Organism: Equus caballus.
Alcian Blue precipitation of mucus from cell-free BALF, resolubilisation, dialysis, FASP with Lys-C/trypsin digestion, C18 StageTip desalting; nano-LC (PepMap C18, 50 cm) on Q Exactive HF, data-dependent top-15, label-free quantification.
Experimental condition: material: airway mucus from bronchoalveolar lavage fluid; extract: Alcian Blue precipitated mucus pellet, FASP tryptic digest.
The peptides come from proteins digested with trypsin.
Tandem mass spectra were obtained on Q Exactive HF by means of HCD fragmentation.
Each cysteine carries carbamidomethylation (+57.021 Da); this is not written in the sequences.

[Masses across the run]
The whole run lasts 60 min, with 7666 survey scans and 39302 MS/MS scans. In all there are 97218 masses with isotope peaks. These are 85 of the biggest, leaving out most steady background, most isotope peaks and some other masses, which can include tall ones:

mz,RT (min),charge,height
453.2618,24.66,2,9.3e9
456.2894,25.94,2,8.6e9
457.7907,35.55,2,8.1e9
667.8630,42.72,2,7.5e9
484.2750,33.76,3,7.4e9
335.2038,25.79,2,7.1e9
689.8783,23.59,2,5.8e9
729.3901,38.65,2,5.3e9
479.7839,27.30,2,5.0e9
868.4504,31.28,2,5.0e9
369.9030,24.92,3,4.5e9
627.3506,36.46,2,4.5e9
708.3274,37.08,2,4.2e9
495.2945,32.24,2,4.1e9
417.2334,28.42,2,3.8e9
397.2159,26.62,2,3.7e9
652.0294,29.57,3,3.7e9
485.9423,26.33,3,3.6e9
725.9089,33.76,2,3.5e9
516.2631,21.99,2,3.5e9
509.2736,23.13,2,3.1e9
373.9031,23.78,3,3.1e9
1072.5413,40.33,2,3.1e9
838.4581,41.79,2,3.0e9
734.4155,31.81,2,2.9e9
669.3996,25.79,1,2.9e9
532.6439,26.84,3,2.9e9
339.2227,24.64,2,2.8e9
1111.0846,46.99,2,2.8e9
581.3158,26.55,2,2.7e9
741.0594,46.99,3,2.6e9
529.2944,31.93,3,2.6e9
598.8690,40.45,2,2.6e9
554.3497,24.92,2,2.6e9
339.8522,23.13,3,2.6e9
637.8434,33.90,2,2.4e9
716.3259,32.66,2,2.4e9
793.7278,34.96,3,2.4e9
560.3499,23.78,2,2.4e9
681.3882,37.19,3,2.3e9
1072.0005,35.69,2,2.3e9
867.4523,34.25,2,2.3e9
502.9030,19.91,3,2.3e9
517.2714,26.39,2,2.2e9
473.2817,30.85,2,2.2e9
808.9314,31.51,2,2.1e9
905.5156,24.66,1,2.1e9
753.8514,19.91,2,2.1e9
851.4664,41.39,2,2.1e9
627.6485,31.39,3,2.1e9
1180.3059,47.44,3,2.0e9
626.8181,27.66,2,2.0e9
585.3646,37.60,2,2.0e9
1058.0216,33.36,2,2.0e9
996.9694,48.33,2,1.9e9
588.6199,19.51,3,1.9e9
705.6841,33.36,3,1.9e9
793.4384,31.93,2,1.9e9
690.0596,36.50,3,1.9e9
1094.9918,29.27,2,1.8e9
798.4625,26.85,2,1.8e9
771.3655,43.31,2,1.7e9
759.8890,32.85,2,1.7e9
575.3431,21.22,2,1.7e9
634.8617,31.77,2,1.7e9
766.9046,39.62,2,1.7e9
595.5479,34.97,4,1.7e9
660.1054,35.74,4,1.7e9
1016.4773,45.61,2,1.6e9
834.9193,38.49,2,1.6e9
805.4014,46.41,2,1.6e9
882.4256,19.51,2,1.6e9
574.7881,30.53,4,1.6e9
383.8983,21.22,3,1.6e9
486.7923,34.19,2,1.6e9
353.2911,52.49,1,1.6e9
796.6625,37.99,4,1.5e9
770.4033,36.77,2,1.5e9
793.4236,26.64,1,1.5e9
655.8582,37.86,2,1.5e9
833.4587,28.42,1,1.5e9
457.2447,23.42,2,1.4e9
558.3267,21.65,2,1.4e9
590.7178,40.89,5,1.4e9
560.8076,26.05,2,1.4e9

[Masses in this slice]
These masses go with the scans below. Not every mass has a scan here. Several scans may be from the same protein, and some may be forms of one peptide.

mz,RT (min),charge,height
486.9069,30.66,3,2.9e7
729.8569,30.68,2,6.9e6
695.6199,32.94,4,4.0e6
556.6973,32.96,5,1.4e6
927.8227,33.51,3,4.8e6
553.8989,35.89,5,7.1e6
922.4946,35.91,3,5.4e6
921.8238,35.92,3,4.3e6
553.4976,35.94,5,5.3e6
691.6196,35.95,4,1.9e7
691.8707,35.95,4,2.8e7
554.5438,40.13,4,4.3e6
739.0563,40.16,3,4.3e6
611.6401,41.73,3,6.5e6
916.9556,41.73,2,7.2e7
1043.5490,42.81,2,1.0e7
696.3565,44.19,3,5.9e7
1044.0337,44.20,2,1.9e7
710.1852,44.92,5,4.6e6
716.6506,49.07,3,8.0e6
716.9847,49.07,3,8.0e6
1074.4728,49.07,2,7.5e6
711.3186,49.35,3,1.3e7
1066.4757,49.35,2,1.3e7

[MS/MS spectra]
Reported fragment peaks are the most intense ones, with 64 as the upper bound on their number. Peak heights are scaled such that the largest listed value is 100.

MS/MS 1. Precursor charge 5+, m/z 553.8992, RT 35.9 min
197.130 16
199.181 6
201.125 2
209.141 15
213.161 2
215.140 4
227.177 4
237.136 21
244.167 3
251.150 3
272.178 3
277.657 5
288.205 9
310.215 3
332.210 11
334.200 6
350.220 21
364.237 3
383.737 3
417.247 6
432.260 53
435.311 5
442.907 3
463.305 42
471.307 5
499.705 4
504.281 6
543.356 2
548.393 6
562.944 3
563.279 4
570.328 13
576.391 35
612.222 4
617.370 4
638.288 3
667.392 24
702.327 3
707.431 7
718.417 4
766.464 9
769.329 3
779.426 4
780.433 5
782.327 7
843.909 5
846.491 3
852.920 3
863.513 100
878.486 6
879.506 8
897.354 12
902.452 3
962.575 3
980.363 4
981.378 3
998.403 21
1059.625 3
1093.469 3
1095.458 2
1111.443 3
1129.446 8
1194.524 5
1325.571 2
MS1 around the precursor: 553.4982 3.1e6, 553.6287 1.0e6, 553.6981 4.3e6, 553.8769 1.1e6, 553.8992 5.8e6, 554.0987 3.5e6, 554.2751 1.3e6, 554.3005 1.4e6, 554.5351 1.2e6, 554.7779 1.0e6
Top candidate: HVILLMTDGLHNMGGDPVPVIHEIR isolated at M+2 [0.98]
From: Complement factor B (CFB, A0A3Q2IDD2)
Peaks accounted for:
197.130,int(PV)
199.181,int(IL-CO)
209.141,a2
213.161,int(VI)
227.177,int(IL)
237.136,b2
251.150,int(LH)
277.657,y4++
288.205,y2
310.215,int(PVI)
332.210,b3-H2O
334.200,y5++
350.220,b3
383.737,y6++
417.247,y3
432.260,y7++
435.311,a4
463.305,b4
548.393,a5
576.391,b5
667.392,y5
707.431,b6
766.464,y6
843.909,b16-H2O++
846.491,y7-NH3
852.920,b16++
863.513,y7
962.575,y8

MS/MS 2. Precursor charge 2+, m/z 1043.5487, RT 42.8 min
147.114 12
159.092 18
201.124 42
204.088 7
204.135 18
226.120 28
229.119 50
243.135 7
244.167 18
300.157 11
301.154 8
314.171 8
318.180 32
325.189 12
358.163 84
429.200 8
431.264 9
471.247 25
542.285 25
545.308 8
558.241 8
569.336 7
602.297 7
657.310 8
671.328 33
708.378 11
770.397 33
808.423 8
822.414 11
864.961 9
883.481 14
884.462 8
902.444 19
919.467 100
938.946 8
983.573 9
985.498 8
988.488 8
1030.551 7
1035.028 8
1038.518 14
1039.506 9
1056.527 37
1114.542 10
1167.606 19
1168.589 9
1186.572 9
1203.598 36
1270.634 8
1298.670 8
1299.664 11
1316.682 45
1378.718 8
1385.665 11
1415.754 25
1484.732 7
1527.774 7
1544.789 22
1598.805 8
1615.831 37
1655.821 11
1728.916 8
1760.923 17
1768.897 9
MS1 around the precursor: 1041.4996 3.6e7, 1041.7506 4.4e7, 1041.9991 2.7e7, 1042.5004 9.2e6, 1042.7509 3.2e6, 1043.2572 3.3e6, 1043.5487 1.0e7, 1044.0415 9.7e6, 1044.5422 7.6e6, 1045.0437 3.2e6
Top candidate: DLEIAEVLFHPNYNINGK [0.90]
From: Complement factor B (CFB, A0A3Q2IDD2)
Peaks accounted for:
147.114,y1
201.124,a2
204.135,y2
229.119,b2
243.135,int(LE)
300.157,int(AEV)
301.154,y3-NH3
314.171,int(EIA)
318.180,y3
358.163,b3
431.264,y4
471.247,b4
542.285,b5
545.308,y5
602.297,y10++
671.328,b6
708.378,y6
770.397,b7
808.423,y14++
822.414,y7
864.961,y15++
883.481,b8
902.444,y8-NH3
919.467,y8
1030.551,b9
1035.028,precursor-NH3++
1039.506,y9-NH3
1056.527,y9
1167.606,b10
1186.572,y10-NH3
1203.598,y10
1299.664,y11-NH3
1316.682,y11
1378.718,b12
1415.754,y12
1527.774,y13-NH3
1544.789,y13
1598.805,y14-NH3
1615.831,y14
1655.821,b14
1728.916,y15
1768.897,b15

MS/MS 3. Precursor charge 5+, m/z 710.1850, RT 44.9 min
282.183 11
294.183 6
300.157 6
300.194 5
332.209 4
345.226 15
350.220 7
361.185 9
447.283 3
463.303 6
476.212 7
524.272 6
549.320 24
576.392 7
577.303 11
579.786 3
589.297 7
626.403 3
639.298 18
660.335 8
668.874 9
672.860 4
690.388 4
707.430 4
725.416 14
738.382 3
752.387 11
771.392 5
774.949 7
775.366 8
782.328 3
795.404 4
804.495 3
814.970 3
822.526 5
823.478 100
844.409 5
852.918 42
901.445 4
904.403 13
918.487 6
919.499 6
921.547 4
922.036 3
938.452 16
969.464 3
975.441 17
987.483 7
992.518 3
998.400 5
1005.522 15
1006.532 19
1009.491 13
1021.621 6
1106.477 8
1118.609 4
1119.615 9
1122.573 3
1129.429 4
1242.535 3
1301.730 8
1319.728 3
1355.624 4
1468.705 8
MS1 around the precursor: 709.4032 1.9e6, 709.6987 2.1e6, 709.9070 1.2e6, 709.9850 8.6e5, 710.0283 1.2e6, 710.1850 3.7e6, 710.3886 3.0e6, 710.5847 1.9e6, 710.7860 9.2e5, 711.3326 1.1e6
Top candidate: HVILLMTDGLHNMGGDPVPVIHEIRDLLDIGR isolated at M+1 [0.90]
From: Complement factor B (CFB, A0A3Q2IDD2)
Peaks accounted for:
294.183,int(PVP)
332.209,b3-H2O
345.226,y3
350.220,b3
463.303,b4
549.320,y14+++
576.392,b5
668.874,y11++
672.860,b12++
707.430,b6
725.416,y12++
738.382,b13++
774.949,y13++
795.404,b15++
814.970,y14-NH3++
823.478,y14++
844.409,b16-NH3++
852.918,b16++
901.445,b17++
921.547,y16++

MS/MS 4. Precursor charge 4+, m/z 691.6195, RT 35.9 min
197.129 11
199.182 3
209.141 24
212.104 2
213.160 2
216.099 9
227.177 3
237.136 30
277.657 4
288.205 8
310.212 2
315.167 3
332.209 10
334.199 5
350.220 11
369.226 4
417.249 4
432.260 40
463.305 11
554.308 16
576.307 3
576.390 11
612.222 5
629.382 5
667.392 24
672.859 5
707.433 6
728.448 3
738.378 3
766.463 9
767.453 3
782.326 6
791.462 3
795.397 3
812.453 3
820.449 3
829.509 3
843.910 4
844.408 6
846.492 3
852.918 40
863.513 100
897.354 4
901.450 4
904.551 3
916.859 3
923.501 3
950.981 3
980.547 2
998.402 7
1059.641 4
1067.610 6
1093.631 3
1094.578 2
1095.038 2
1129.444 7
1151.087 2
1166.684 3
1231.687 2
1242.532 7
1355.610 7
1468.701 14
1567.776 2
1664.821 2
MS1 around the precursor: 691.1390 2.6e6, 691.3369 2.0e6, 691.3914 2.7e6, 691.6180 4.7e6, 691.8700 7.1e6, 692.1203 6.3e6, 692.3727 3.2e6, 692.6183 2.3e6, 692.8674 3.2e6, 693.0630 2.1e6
Top candidate: HVILLMTDGLHNMGGDPVPVIHEIR [0.99]
From: Complement factor B (CFB, A0A3Q2IDD2)
Peaks accounted for:
197.129,int(PV)
199.182,int(IL-CO)
209.141,a2
213.160,int(VI)
227.177,int(IL)
237.136,b2
277.657,y4++
288.205,y2
310.212,int(PVI)
332.209,b3-H2O
334.199,y5++
350.220,b3
417.249,y3
432.260,y7++
463.305,b4
554.308,y4
576.390,b5
667.392,y5
672.859,b12++
707.433,b6
738.378,b13++
766.463,y6
795.397,b15++
843.910,b16-H2O++
844.408,b16-NH3++
846.492,y7-NH3
852.918,b16++
863.513,y7
901.450,b17++
923.501,b8
950.981,b18++
1059.641,y9
1151.087,y21++
1231.687,y11

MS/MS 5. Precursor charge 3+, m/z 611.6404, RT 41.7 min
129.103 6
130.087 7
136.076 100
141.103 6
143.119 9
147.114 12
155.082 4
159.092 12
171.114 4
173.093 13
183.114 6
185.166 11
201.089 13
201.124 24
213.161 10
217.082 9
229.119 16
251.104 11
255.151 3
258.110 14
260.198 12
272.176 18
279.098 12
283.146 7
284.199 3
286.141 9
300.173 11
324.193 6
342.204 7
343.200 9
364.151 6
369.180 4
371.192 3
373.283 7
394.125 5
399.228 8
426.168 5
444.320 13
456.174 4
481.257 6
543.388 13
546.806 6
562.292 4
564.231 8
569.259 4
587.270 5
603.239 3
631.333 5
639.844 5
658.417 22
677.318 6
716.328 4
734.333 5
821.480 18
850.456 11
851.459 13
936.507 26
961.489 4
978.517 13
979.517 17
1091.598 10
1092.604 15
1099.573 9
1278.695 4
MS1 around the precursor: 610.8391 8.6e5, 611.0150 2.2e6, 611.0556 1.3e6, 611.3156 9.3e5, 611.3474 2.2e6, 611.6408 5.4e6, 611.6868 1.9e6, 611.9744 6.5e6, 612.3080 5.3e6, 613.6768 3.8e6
Top candidate: AEGISEFYDYDVALIK [0.99]
From: Complement factor B (CFB, A0A3Q2IDD2)
Peaks accounted for:
129.103,y1-H2O
130.087,y1-NH3
136.076,immonium Y
143.119,int(GI-CO)
147.114,y1
171.114,int(GI)
173.093,a2
183.114,int(IS-H2O)
201.089,b2
201.124,int(IS)
217.082,int(SE)
251.104,int(YD-CO)
258.110,b3
260.198,y2
279.098,int(YD)
284.199,int(VAL)
286.141,int(DVA)
343.200,a4
364.151,int(SEF)
371.192,b4
373.283,y3
394.125,int(DYD)
399.228,int(DVAL)
426.168,int(FYD)
444.320,y4
543.388,y5
569.259,b6-H2O
587.270,b6
658.417,y6
716.328,b7-H2O
734.333,b7
821.480,y7
936.507,y8
1099.573,y9

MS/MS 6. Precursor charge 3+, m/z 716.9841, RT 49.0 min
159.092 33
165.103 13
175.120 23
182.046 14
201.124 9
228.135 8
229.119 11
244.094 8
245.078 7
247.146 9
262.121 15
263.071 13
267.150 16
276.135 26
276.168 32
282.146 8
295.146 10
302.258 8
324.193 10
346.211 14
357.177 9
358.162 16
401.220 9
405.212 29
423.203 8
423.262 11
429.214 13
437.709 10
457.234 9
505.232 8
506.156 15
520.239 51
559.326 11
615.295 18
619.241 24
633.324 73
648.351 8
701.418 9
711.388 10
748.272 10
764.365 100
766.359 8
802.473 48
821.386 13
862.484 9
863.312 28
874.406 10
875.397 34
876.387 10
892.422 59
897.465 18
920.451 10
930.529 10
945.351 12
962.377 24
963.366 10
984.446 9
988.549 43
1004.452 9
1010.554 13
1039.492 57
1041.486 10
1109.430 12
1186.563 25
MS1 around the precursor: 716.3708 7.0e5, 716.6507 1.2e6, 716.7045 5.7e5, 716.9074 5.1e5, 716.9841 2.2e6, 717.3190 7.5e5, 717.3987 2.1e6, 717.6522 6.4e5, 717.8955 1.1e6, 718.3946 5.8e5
Top candidate: DM[Oxidation]ENLEDVFFQMLDETR isolated at M+1 [0.99]
From: Complement factor B (CFB, A0A3Q2IDD2)
Peaks accounted for:
175.120,y1
201.124,int(LD-CO)
228.135,int(NL)
229.119,int(LD)
244.094,int(EN)
245.078,int(ED)
247.146,int(VF)
263.071,b2
267.150,int(FF-CO)
276.135,int(FQ)
276.168,y2
295.146,int(FF)
357.177,int(ENL)
358.162,int(LED)
405.212,y3
423.203,int(FFQ)
437.709,y7-H2O++
457.234,int(LEDV)
506.156,b4
520.239,y4
619.241,b5
633.324,y5
764.365,y6
863.312,b7
874.406,y7-H2O
875.397,y7-NH3
892.422,y7
945.351,b8-NH3
962.377,b8
1039.492,y8
1186.563,y9

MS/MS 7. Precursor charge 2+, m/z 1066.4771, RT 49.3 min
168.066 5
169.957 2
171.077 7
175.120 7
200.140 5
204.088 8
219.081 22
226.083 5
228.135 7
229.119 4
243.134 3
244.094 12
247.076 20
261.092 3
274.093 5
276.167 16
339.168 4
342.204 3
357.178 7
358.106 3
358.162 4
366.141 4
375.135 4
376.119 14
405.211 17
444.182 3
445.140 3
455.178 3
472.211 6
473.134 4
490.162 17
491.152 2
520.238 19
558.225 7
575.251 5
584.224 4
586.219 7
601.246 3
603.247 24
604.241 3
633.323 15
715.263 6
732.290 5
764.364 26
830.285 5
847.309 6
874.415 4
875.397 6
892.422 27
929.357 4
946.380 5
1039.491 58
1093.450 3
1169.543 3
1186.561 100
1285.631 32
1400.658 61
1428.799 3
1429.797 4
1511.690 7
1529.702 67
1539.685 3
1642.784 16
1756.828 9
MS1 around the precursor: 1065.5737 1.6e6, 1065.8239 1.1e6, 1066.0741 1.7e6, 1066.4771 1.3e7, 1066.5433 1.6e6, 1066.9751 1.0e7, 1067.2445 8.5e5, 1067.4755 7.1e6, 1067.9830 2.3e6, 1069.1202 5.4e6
Top candidate: DMENLEDVFFQMLDETR [0.99]
From: Complement factor B (CFB, A0A3Q2IDD2)
Peaks accounted for:
175.120,y1
200.140,int(NL-CO)
219.081,a2
226.083,int(EN-H2O)
228.135,int(NL)
229.119,int(LD)
243.134,int(LE)
244.094,int(EN)
247.076,b2
261.092,int(ME)
276.167,y2
339.168,int(ENL-H2O)
357.178,int(ENL)
358.106,b3-H2O
358.162,int(LED)
375.135,int(MEN)
376.119,b3
405.211,y3
473.134,b4-NH3
490.162,b4
520.238,y4
575.251,a5
586.219,b5-NH3
603.247,b5
633.323,y5
715.263,b6-NH3
732.290,b6
764.364,y6
830.285,b7-NH3
874.415,y7-H2O
875.397,y7-NH3
892.422,y7
929.357,b8-NH3
946.380,b8
1039.491,y8
1093.450,b9
1169.543,y9-NH3
1186.561,y9
1285.631,y10
1400.658,y11
1511.690,y12-H2O
1529.702,y12
1642.784,y13
1756.828,y14

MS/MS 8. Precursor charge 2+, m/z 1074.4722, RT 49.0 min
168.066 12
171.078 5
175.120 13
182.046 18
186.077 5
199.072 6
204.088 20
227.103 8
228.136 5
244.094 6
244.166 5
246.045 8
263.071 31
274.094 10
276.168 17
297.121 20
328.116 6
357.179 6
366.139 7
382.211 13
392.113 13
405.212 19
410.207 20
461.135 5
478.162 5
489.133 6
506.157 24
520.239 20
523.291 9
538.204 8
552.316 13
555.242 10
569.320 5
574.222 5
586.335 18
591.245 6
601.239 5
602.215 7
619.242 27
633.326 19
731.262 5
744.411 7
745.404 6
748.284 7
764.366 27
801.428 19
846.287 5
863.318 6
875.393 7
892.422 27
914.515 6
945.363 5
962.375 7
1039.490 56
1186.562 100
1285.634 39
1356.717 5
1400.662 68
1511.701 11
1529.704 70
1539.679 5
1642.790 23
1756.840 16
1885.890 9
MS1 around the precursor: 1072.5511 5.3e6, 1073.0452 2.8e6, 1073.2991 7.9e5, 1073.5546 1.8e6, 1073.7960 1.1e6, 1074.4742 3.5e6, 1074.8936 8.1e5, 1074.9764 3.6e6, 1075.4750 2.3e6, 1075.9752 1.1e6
Relative to scan 7, the neutral mass is about 15.99 Da heavier. Recurring here: that scan's y7, y8, y9, y10, y11, y12, y13 and y14. Shifted by that mass: scan 7's b2 to 263.071, b3 to 392.113, b4 to 506.157, b5 to 619.242, b6 to 748.284.
Top candidate: DM[Oxidation]ENLEDVFFQMLDETR [0.99]
From: Complement factor B (CFB, A0A3Q2IDD2)
Peaks accounted for:
175.120,y1
199.072,b2-CH4SO
228.136,int(NL)
244.094,int(EN)
263.071,b2
276.168,y2
328.116,b3-CH4SO
357.179,int(ENL)
392.113,b3
405.212,y3
478.162,a4
489.133,b4-NH3
506.157,b4
520.239,y4
555.242,b5-CH4SO
591.245,a5
601.239,b5-H2O
602.215,b5-NH3
619.242,b5
633.326,y5
731.262,b6-NH3
748.284,b6
764.366,y6
846.287,b7-NH3
863.318,b7
875.393,y7-NH3
892.422,y7
945.363,b8-NH3
962.375,b8
1039.490,y8
1186.562,y9
1285.634,y10
1400.662,y11
1511.701,y12-H2O
1529.704,y12
1642.790,y13
1756.840,y14
1885.890,y15

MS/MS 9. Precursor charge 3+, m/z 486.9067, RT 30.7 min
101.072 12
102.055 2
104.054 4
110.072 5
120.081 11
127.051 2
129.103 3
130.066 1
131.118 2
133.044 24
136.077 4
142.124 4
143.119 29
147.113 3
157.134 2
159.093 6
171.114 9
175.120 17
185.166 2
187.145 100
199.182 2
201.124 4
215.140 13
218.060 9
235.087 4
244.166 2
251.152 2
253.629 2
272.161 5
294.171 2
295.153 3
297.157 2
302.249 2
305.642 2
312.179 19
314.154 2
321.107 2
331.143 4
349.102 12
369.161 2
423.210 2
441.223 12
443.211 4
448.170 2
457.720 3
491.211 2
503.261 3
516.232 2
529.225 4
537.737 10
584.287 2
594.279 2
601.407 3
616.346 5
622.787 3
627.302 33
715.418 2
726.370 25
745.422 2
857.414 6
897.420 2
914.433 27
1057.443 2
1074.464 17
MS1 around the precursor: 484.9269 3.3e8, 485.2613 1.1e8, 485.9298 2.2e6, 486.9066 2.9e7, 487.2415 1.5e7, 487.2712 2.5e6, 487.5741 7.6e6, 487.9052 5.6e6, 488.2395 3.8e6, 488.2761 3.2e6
Top candidate: TLGLCGMVWEHR [0.99]
From: Complement factor B (CFB, A0A3Q2IDD2)
Peaks accounted for:
102.055,immonium E
104.054,immonium M
110.072,immonium H
133.044,immonium C(cam)
143.119,int(LG-CO)
159.093,immonium W
171.114,int(LG)
175.120,y1
187.145,a2
215.140,b2
218.060,int(CG)
244.166,a3
272.161,b3
294.171,y2-H2O
295.153,y2-NH3
305.642,y4-NH3++
312.179,y2
314.154,y4++
331.143,int(GLC)
349.102,int(CGM)
423.210,y3-H2O
441.223,y3
448.170,int(CGMV)
457.720,y7++
529.225,y8-NH3++
537.737,y8++
584.287,b6-H2O
594.279,y9++
622.787,y10++
627.302,y4
726.370,y5
857.414,y6
914.433,y7
1057.443,y8-NH3
1074.464,y8

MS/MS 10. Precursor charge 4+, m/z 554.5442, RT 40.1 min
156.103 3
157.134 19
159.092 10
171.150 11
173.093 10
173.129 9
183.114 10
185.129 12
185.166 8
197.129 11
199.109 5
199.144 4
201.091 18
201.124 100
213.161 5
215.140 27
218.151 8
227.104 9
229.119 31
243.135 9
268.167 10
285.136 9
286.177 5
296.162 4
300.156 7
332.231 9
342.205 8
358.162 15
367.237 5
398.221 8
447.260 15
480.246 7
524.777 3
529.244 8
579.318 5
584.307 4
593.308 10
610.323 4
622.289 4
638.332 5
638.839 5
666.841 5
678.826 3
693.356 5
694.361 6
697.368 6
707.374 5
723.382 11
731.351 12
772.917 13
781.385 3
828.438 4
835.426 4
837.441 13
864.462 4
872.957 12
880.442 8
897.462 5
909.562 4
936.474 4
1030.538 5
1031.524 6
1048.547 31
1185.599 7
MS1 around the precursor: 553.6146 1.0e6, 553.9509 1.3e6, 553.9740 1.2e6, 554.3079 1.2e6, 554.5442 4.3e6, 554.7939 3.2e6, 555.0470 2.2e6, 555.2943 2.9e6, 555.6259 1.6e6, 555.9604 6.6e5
Compared with scan 2, this peptide measures about 129.06 Da heavier. The peaks in common include scan 2's b2 and b3. Shifted by that mass, divided by the ion's charge: that scan's y8 to 1048.547 (y9 here), y9 to 1185.599 (y10 here), y10++ to 666.841 (y11++ here), y14++ to 872.957 (y15++ here).
Top candidate: DLEIAEVLFHPNYNIN[Deamidated]GKK [0.95]
From: Complement factor B (CFB, A0A3Q2IDD2)
Peaks accounted for:
157.134,int(IA-CO)
185.129,int(IA)
185.166,int(VL-CO)
201.124,a2
213.161,int(VL)
215.140,int(LE-CO)
229.119,b2
243.135,int(LE)
285.136,int(FH)
300.156,int(AEV)
332.231,y3
342.205,int(EVL)
358.162,b3
398.221,int(LFH)
447.260,y4
524.777,y9++
584.307,b10++
593.308,y10++
666.841,y11++
723.382,y12++
772.917,y13++
828.438,y14-H2O++
872.957,y15++
1031.524,y9-NH3
1048.547,y9
1185.599,y10

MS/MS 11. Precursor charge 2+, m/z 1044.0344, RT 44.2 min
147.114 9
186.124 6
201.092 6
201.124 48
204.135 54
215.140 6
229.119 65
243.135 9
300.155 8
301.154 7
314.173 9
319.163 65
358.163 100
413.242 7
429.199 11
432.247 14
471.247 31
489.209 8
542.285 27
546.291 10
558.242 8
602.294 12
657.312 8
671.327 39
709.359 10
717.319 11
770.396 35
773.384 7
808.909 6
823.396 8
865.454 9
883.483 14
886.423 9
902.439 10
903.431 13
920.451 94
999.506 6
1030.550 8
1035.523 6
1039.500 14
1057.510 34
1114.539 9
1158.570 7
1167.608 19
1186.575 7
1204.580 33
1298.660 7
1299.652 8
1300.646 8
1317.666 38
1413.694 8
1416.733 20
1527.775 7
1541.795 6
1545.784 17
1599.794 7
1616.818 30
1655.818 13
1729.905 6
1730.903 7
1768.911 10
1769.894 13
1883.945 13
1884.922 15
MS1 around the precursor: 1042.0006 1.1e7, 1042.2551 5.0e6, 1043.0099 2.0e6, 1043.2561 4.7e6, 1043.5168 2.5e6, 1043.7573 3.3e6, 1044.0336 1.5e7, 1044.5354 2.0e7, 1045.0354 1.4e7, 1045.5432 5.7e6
Against scan 2, this peptide measures about 0.97 Da heavier. The peaks in common include that scan's b7, b8, b9, b10, b14, b15, y1 and y2. Shifted by that mass: that scan's y4 to 432.247, y5 to 546.291, y6 to 709.359, y7 to 823.396, y8 to 920.451.
Top candidate: DLEIAEVLFHPNYNIN[Deamidated]GK [0.99]
From: Complement factor B (CFB, A0A3Q2IDD2)
Peaks accounted for:
147.114,y1
186.124,y2-H2O
201.124,a2
204.135,y2
215.140,int(LE-CO)
229.119,b2
243.135,int(LE)
300.155,int(AEV)
301.154,y3-H2O
314.173,int(EIA)
319.163,y3
358.163,b3
413.242,int(IAEV)
432.247,y4
471.247,b4
489.209,int(PNYN)
542.285,b5
546.291,y5
602.294,int(PNYNI)
671.327,b6
709.359,y6
717.319,int(PNYNIN[Deamidated])
770.396,b7
808.909,y14++
823.396,y7
865.454,y15++
883.483,b8
903.431,y8-NH3
920.451,y8
1030.550,b9
1035.523,precursor-NH3++
1057.510,y9
1167.608,b10
1204.580,y10
1300.646,y11-NH3
1317.666,y11
1416.733,y12
1527.775,y13-H2O
1545.784,y13
1599.794,y14-NH3
1616.818,y14
1655.818,b14
1729.905,y15
1730.903,y15 M+1
1768.911,b15

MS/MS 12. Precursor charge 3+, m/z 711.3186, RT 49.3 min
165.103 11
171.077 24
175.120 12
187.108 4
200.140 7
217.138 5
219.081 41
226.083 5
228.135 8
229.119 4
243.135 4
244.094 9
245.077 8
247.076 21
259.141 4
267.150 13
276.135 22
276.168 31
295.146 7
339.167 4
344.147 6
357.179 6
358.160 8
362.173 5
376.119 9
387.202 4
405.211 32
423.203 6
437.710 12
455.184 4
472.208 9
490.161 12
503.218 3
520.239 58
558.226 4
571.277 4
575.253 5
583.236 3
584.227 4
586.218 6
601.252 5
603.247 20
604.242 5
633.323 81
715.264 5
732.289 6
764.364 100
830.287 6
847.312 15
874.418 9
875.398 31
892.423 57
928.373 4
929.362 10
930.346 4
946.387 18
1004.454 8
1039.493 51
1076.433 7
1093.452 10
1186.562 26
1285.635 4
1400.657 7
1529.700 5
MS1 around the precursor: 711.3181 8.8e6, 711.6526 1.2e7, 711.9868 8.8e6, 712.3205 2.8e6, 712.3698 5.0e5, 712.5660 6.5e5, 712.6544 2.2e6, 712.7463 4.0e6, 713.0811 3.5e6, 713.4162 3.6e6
The same neutral mass as scan 7, in a different charge state and at about the same time. Recurring here: that scan's y5, y6, y7, y8, y9, y10, y11 and y12.
Top candidate: DMENLEDVFFQMLDETR [0.99]
From: Complement factor B (CFB, A0A3Q2IDD2)
Peaks accounted for:
175.120,y1
200.140,int(NL-CO)
219.081,a2
226.083,int(EN-H2O)
228.135,int(NL)
229.119,int(LD)
243.135,int(LE)
244.094,int(EN)
245.077,int(ED)
247.076,b2
259.141,y2-NH3
267.150,int(FF-CO)
276.135,int(FQ)
276.168,y2
295.146,int(FF)
339.167,int(ENL-H2O)
344.147,int(EDV)
357.179,int(ENL)
358.160,int(LED)
362.173,int(DVF)
376.119,b3
387.202,y3-H2O
405.211,y3
423.203,int(FFQ)
437.710,y7-H2O++
472.208,int(NLED)
490.161,b4
520.239,y4
575.253,a5
586.218,b5-NH3
603.247,b5
633.323,y5
715.264,b6-NH3
732.289,b6
764.364,y6
830.287,b7-NH3
847.312,b7
874.418,y7-H2O
875.398,y7-NH3
892.423,y7
928.373,b8-H2O
929.362,b8-NH3
946.387,b8
1039.493,y8
1076.433,b9-NH3
1093.452,b9
1186.562,y9
1285.635,y10
1400.657,y11
1529.700,y12

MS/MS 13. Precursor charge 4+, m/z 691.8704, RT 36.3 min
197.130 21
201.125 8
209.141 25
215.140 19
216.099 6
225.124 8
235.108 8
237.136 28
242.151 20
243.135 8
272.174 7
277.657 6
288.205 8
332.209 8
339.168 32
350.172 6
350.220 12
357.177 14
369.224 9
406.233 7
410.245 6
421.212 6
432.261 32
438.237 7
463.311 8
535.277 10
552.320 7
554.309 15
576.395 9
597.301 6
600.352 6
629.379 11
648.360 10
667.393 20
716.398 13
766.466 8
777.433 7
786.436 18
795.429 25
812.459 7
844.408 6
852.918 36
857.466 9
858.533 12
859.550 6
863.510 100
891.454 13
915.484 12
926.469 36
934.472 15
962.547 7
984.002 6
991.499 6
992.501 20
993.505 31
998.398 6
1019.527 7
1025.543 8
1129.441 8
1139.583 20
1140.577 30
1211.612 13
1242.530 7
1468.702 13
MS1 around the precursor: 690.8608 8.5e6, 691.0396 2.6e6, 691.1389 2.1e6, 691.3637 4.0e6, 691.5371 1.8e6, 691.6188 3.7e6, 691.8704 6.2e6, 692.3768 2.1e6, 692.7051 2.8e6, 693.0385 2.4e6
Top candidate: HVILLMTDGLHNMGGDPVPVIHEIR isolated at M+1 [0.90]
From: Complement factor B (CFB, A0A3Q2IDD2)
Peaks accounted for:
209.141,a2
237.136,b2
277.657,y4++
288.205,y2
332.209,b3-H2O
350.220,b3
432.261,y7++
463.311,b4
554.309,y4
576.395,b5
667.393,y5
766.466,y6
844.408,b16-NH3++
852.918,b16++
863.510,y7

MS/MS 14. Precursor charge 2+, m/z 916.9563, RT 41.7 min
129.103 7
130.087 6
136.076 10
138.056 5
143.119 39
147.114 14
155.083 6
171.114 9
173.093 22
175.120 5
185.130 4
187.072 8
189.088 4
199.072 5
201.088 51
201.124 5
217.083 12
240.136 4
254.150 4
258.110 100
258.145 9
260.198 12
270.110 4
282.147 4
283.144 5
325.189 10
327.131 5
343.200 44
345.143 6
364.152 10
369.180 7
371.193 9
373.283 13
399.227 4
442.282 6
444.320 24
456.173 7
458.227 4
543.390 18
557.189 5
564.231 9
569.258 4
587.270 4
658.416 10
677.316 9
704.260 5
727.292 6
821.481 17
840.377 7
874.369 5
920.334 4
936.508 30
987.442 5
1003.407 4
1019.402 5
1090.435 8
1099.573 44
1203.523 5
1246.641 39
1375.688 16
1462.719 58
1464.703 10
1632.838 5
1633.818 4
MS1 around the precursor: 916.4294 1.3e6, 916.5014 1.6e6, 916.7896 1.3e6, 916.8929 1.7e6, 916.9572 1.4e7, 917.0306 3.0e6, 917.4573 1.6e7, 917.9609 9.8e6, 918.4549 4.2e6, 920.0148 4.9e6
The same neutral mass as scan 5, in a different charge state and at about the same time. The peaks in common include that scan's y2, y3, y4, y5, y6, y7, y8 and y9.
Top candidate: AEGISEFYDYDVALIK [0.99]
From: Complement factor B (CFB, A0A3Q2IDD2)
Peaks accounted for:
129.103,y1-H2O
130.087,y1-NH3
136.076,immonium Y
143.119,int(GI-CO)
147.114,y1
171.114,int(GI)
173.093,a2
185.130,int(AL)
187.072,int(EG)
189.088,int(SE-CO)
199.072,int(SE-H2O)
201.088,b2
201.124,int(IS)
217.083,int(SE)
240.136,int(GIS-H2O)
258.110,b3
258.145,int(GIS)
260.198,y2
343.200,a4
364.152,int(SEF)
371.193,b4
373.283,y3
399.227,int(DVAL)
444.320,y4
458.227,b5
543.390,y5
557.189,int(YDYD)
569.258,b6-H2O
587.270,b6
658.416,y6
821.481,y7
936.508,y8
1099.573,y9
1246.641,y10
1375.688,y11
1462.719,y12
1632.838,y14

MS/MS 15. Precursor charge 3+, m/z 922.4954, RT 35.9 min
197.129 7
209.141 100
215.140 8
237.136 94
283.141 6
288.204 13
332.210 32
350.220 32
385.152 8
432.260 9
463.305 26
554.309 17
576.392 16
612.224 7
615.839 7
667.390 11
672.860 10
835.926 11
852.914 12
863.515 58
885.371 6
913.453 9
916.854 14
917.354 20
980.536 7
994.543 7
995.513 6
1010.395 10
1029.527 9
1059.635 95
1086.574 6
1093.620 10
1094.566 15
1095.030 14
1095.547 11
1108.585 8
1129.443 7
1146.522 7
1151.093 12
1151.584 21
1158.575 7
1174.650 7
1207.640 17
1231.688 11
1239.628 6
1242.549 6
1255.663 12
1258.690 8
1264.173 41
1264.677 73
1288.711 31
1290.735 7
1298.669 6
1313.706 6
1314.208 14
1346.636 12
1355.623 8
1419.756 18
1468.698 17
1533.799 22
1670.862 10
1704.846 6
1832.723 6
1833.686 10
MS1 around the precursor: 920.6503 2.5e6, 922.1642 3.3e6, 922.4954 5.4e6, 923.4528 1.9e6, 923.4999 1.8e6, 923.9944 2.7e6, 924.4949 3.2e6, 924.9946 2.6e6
Top candidate: HVILLMTDGLHNMGGDPVPVIHEIR isolated at M+2 [0.99]
From: Complement factor B (CFB, A0A3Q2IDD2)
Peaks accounted for:
197.129,int(PV)
209.141,a2
237.136,b2
288.204,y2
332.210,b3-H2O
350.220,b3
432.260,y7++
463.305,b4
554.309,y4
576.392,b5
615.839,b11++
667.390,y5
672.860,b12++
835.926,y15++
852.914,b16++
863.515,y7
980.536,b9
1059.635,y9
1093.620,b10
1151.093,y21++
1151.584,y21++ M+1
1174.650,y10
1207.640,y22++
1231.688,y11
1255.663,y23-NH3++
1264.173,y23++
1264.677,y23++ M+1
1288.711,y12
1313.706,y24++
1314.208,y24++ M+1
1419.756,y13
1533.799,y14
1670.862,y15
1704.846,b16

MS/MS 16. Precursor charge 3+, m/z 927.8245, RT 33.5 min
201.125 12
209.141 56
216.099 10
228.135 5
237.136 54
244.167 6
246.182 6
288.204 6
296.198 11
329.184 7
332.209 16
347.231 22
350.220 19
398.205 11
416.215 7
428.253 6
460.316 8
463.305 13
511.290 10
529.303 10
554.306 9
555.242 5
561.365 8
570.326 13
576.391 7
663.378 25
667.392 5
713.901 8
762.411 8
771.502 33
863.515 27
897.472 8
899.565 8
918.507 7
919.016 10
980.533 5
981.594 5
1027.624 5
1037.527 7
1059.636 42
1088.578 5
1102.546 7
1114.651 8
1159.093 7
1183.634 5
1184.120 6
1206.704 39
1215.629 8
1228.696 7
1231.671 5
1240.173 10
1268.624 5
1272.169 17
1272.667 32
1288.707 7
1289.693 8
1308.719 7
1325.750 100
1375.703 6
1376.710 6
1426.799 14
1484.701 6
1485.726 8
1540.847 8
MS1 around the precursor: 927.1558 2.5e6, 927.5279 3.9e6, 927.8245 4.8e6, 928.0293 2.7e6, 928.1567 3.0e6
Top candidate: HVILLMTDGLHNM[Oxidation]GGDPVPVIHEIR isolated at M+2 [0.90] / HVILLM[Oxidation]TDGLHNMGGDPVPVIHEIR isolated at M+2 [0.05]
Localization is not certain.
From: Complement factor B (CFB, A0A3Q2IDD2)
Peaks accounted for (best match):
209.141,a2
237.136,b2
288.204,y2
296.198,int(VPV)
332.209,b3-H2O
350.220,b3
463.305,b4
554.306,y4
576.391,b5
667.392,y5
863.515,y7
980.533,b9
1059.636,y9
1102.546,y20++
1159.093,y21++
1215.629,y22++
1240.173,y23-CH4SO++
1272.169,y23++
1272.667,y23++ M+1
1288.707,y12

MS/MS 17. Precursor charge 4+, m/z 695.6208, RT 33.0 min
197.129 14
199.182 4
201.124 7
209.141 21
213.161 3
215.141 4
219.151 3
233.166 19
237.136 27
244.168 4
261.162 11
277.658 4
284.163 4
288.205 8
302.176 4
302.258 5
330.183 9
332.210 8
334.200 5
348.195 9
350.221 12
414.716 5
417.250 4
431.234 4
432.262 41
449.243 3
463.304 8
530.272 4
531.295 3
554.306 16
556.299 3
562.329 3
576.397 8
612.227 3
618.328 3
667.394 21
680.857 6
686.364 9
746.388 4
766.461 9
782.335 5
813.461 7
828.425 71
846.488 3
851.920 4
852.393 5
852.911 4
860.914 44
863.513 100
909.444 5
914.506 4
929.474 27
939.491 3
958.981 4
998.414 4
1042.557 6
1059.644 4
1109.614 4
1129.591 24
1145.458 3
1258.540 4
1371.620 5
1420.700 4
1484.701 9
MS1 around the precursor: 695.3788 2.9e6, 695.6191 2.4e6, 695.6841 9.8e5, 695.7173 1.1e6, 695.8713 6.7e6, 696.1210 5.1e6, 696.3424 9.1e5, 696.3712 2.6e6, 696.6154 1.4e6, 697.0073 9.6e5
Against scan 4, the neutral mass is about 16.01 Da heavier. The peaks in common include that scan's y4, y4++, y5, y5++, y6, y7, y7++ and y9. Shifted by that mass, divided by the ion's charge: scan 4's b8 to 939.491, b12++ to 680.857, b13++ to 746.388, b16++ to 860.914, b17++ to 909.444.
Top candidate: HVILLM[Oxidation]TDGLHNMGGDPVPVIHEIR [0.98]
From: Complement factor B (CFB, A0A3Q2IDD2)
Peaks accounted for:
197.129,int(PV)
209.141,a2
213.161,int(VI)
237.136,b2
277.658,y4++
288.205,y2
332.210,b3-H2O
334.200,y5++
350.221,b3
417.250,y3
432.262,y7++
463.304,b4
554.306,y4
576.397,b5
667.394,y5
680.857,b12++
686.364,y19+++
746.388,b13++
766.461,y6
846.488,y7-NH3
851.920,b16-H2O++
852.393,b16-NH3++
860.914,b16++
863.513,y7
909.444,b17++
939.491,b8
958.981,b18++
1059.644,y9
1109.614,b10

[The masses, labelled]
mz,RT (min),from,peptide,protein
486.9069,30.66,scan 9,TLGLCGMVWEHR,CFB
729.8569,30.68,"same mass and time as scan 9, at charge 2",TLGLCGMVWEHR,CFB
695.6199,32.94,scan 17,HVILLM[Oxidation]TDGLHNMGGDPVPVIHEIR,CFB
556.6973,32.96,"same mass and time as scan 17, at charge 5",HVILLM[Oxidation]TDGLHNMGGDPVPVIHEIR,CFB
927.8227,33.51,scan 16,HVILLMTDGLHNM[Oxidation]GGDPVPVIHEIR isolated at M+2 (site uncertain),CFB
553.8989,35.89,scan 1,HVILLMTDGLHNMGGDPVPVIHEIR isolated at M+2,CFB
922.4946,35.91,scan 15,HVILLMTDGLHNMGGDPVPVIHEIR isolated at M+2,CFB
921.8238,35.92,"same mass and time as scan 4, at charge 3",HVILLMTDGLHNMGGDPVPVIHEIR,CFB
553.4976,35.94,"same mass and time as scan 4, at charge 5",HVILLMTDGLHNMGGDPVPVIHEIR,CFB
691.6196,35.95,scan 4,HVILLMTDGLHNMGGDPVPVIHEIR,CFB
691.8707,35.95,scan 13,HVILLMTDGLHNMGGDPVPVIHEIR isolated at M+1,CFB
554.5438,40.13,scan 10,DLEIAEVLFHPNYNIN[Deamidated]GKK,CFB
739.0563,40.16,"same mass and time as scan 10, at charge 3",DLEIAEVLFHPNYNIN[Deamidated]GKK,CFB
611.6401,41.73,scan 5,AEGISEFYDYDVALIK,CFB
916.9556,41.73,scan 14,AEGISEFYDYDVALIK,CFB
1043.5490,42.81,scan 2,DLEIAEVLFHPNYNINGK,CFB
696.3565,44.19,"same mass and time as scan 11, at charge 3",DLEIAEVLFHPNYNIN[Deamidated]GK,CFB
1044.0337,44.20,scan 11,DLEIAEVLFHPNYNIN[Deamidated]GK,CFB
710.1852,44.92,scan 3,HVILLMTDGLHNMGGDPVPVIHEIRDLLDIGR isolated at M+1,CFB
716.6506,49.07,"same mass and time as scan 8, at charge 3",DM[Oxidation]ENLEDVFFQMLDETR,CFB
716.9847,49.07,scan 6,DM[Oxidation]ENLEDVFFQMLDETR isolated at M+1,CFB
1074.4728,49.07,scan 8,DM[Oxidation]ENLEDVFFQMLDETR,CFB
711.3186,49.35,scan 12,DMENLEDVFFQMLDETR,CFB
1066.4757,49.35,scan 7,DMENLEDVFFQMLDETR,CFB

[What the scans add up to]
- Scans 1, 2, 3, 4, 5, 6, 7, 8, 9, 10, 11, 12, 13, 14, 15, 16 and 17: 7 peptides of Complement factor B (CFB, A0A3Q2IDD2). These scans cover residues 382-413, 457-485 and 547-581 of its 768 residues.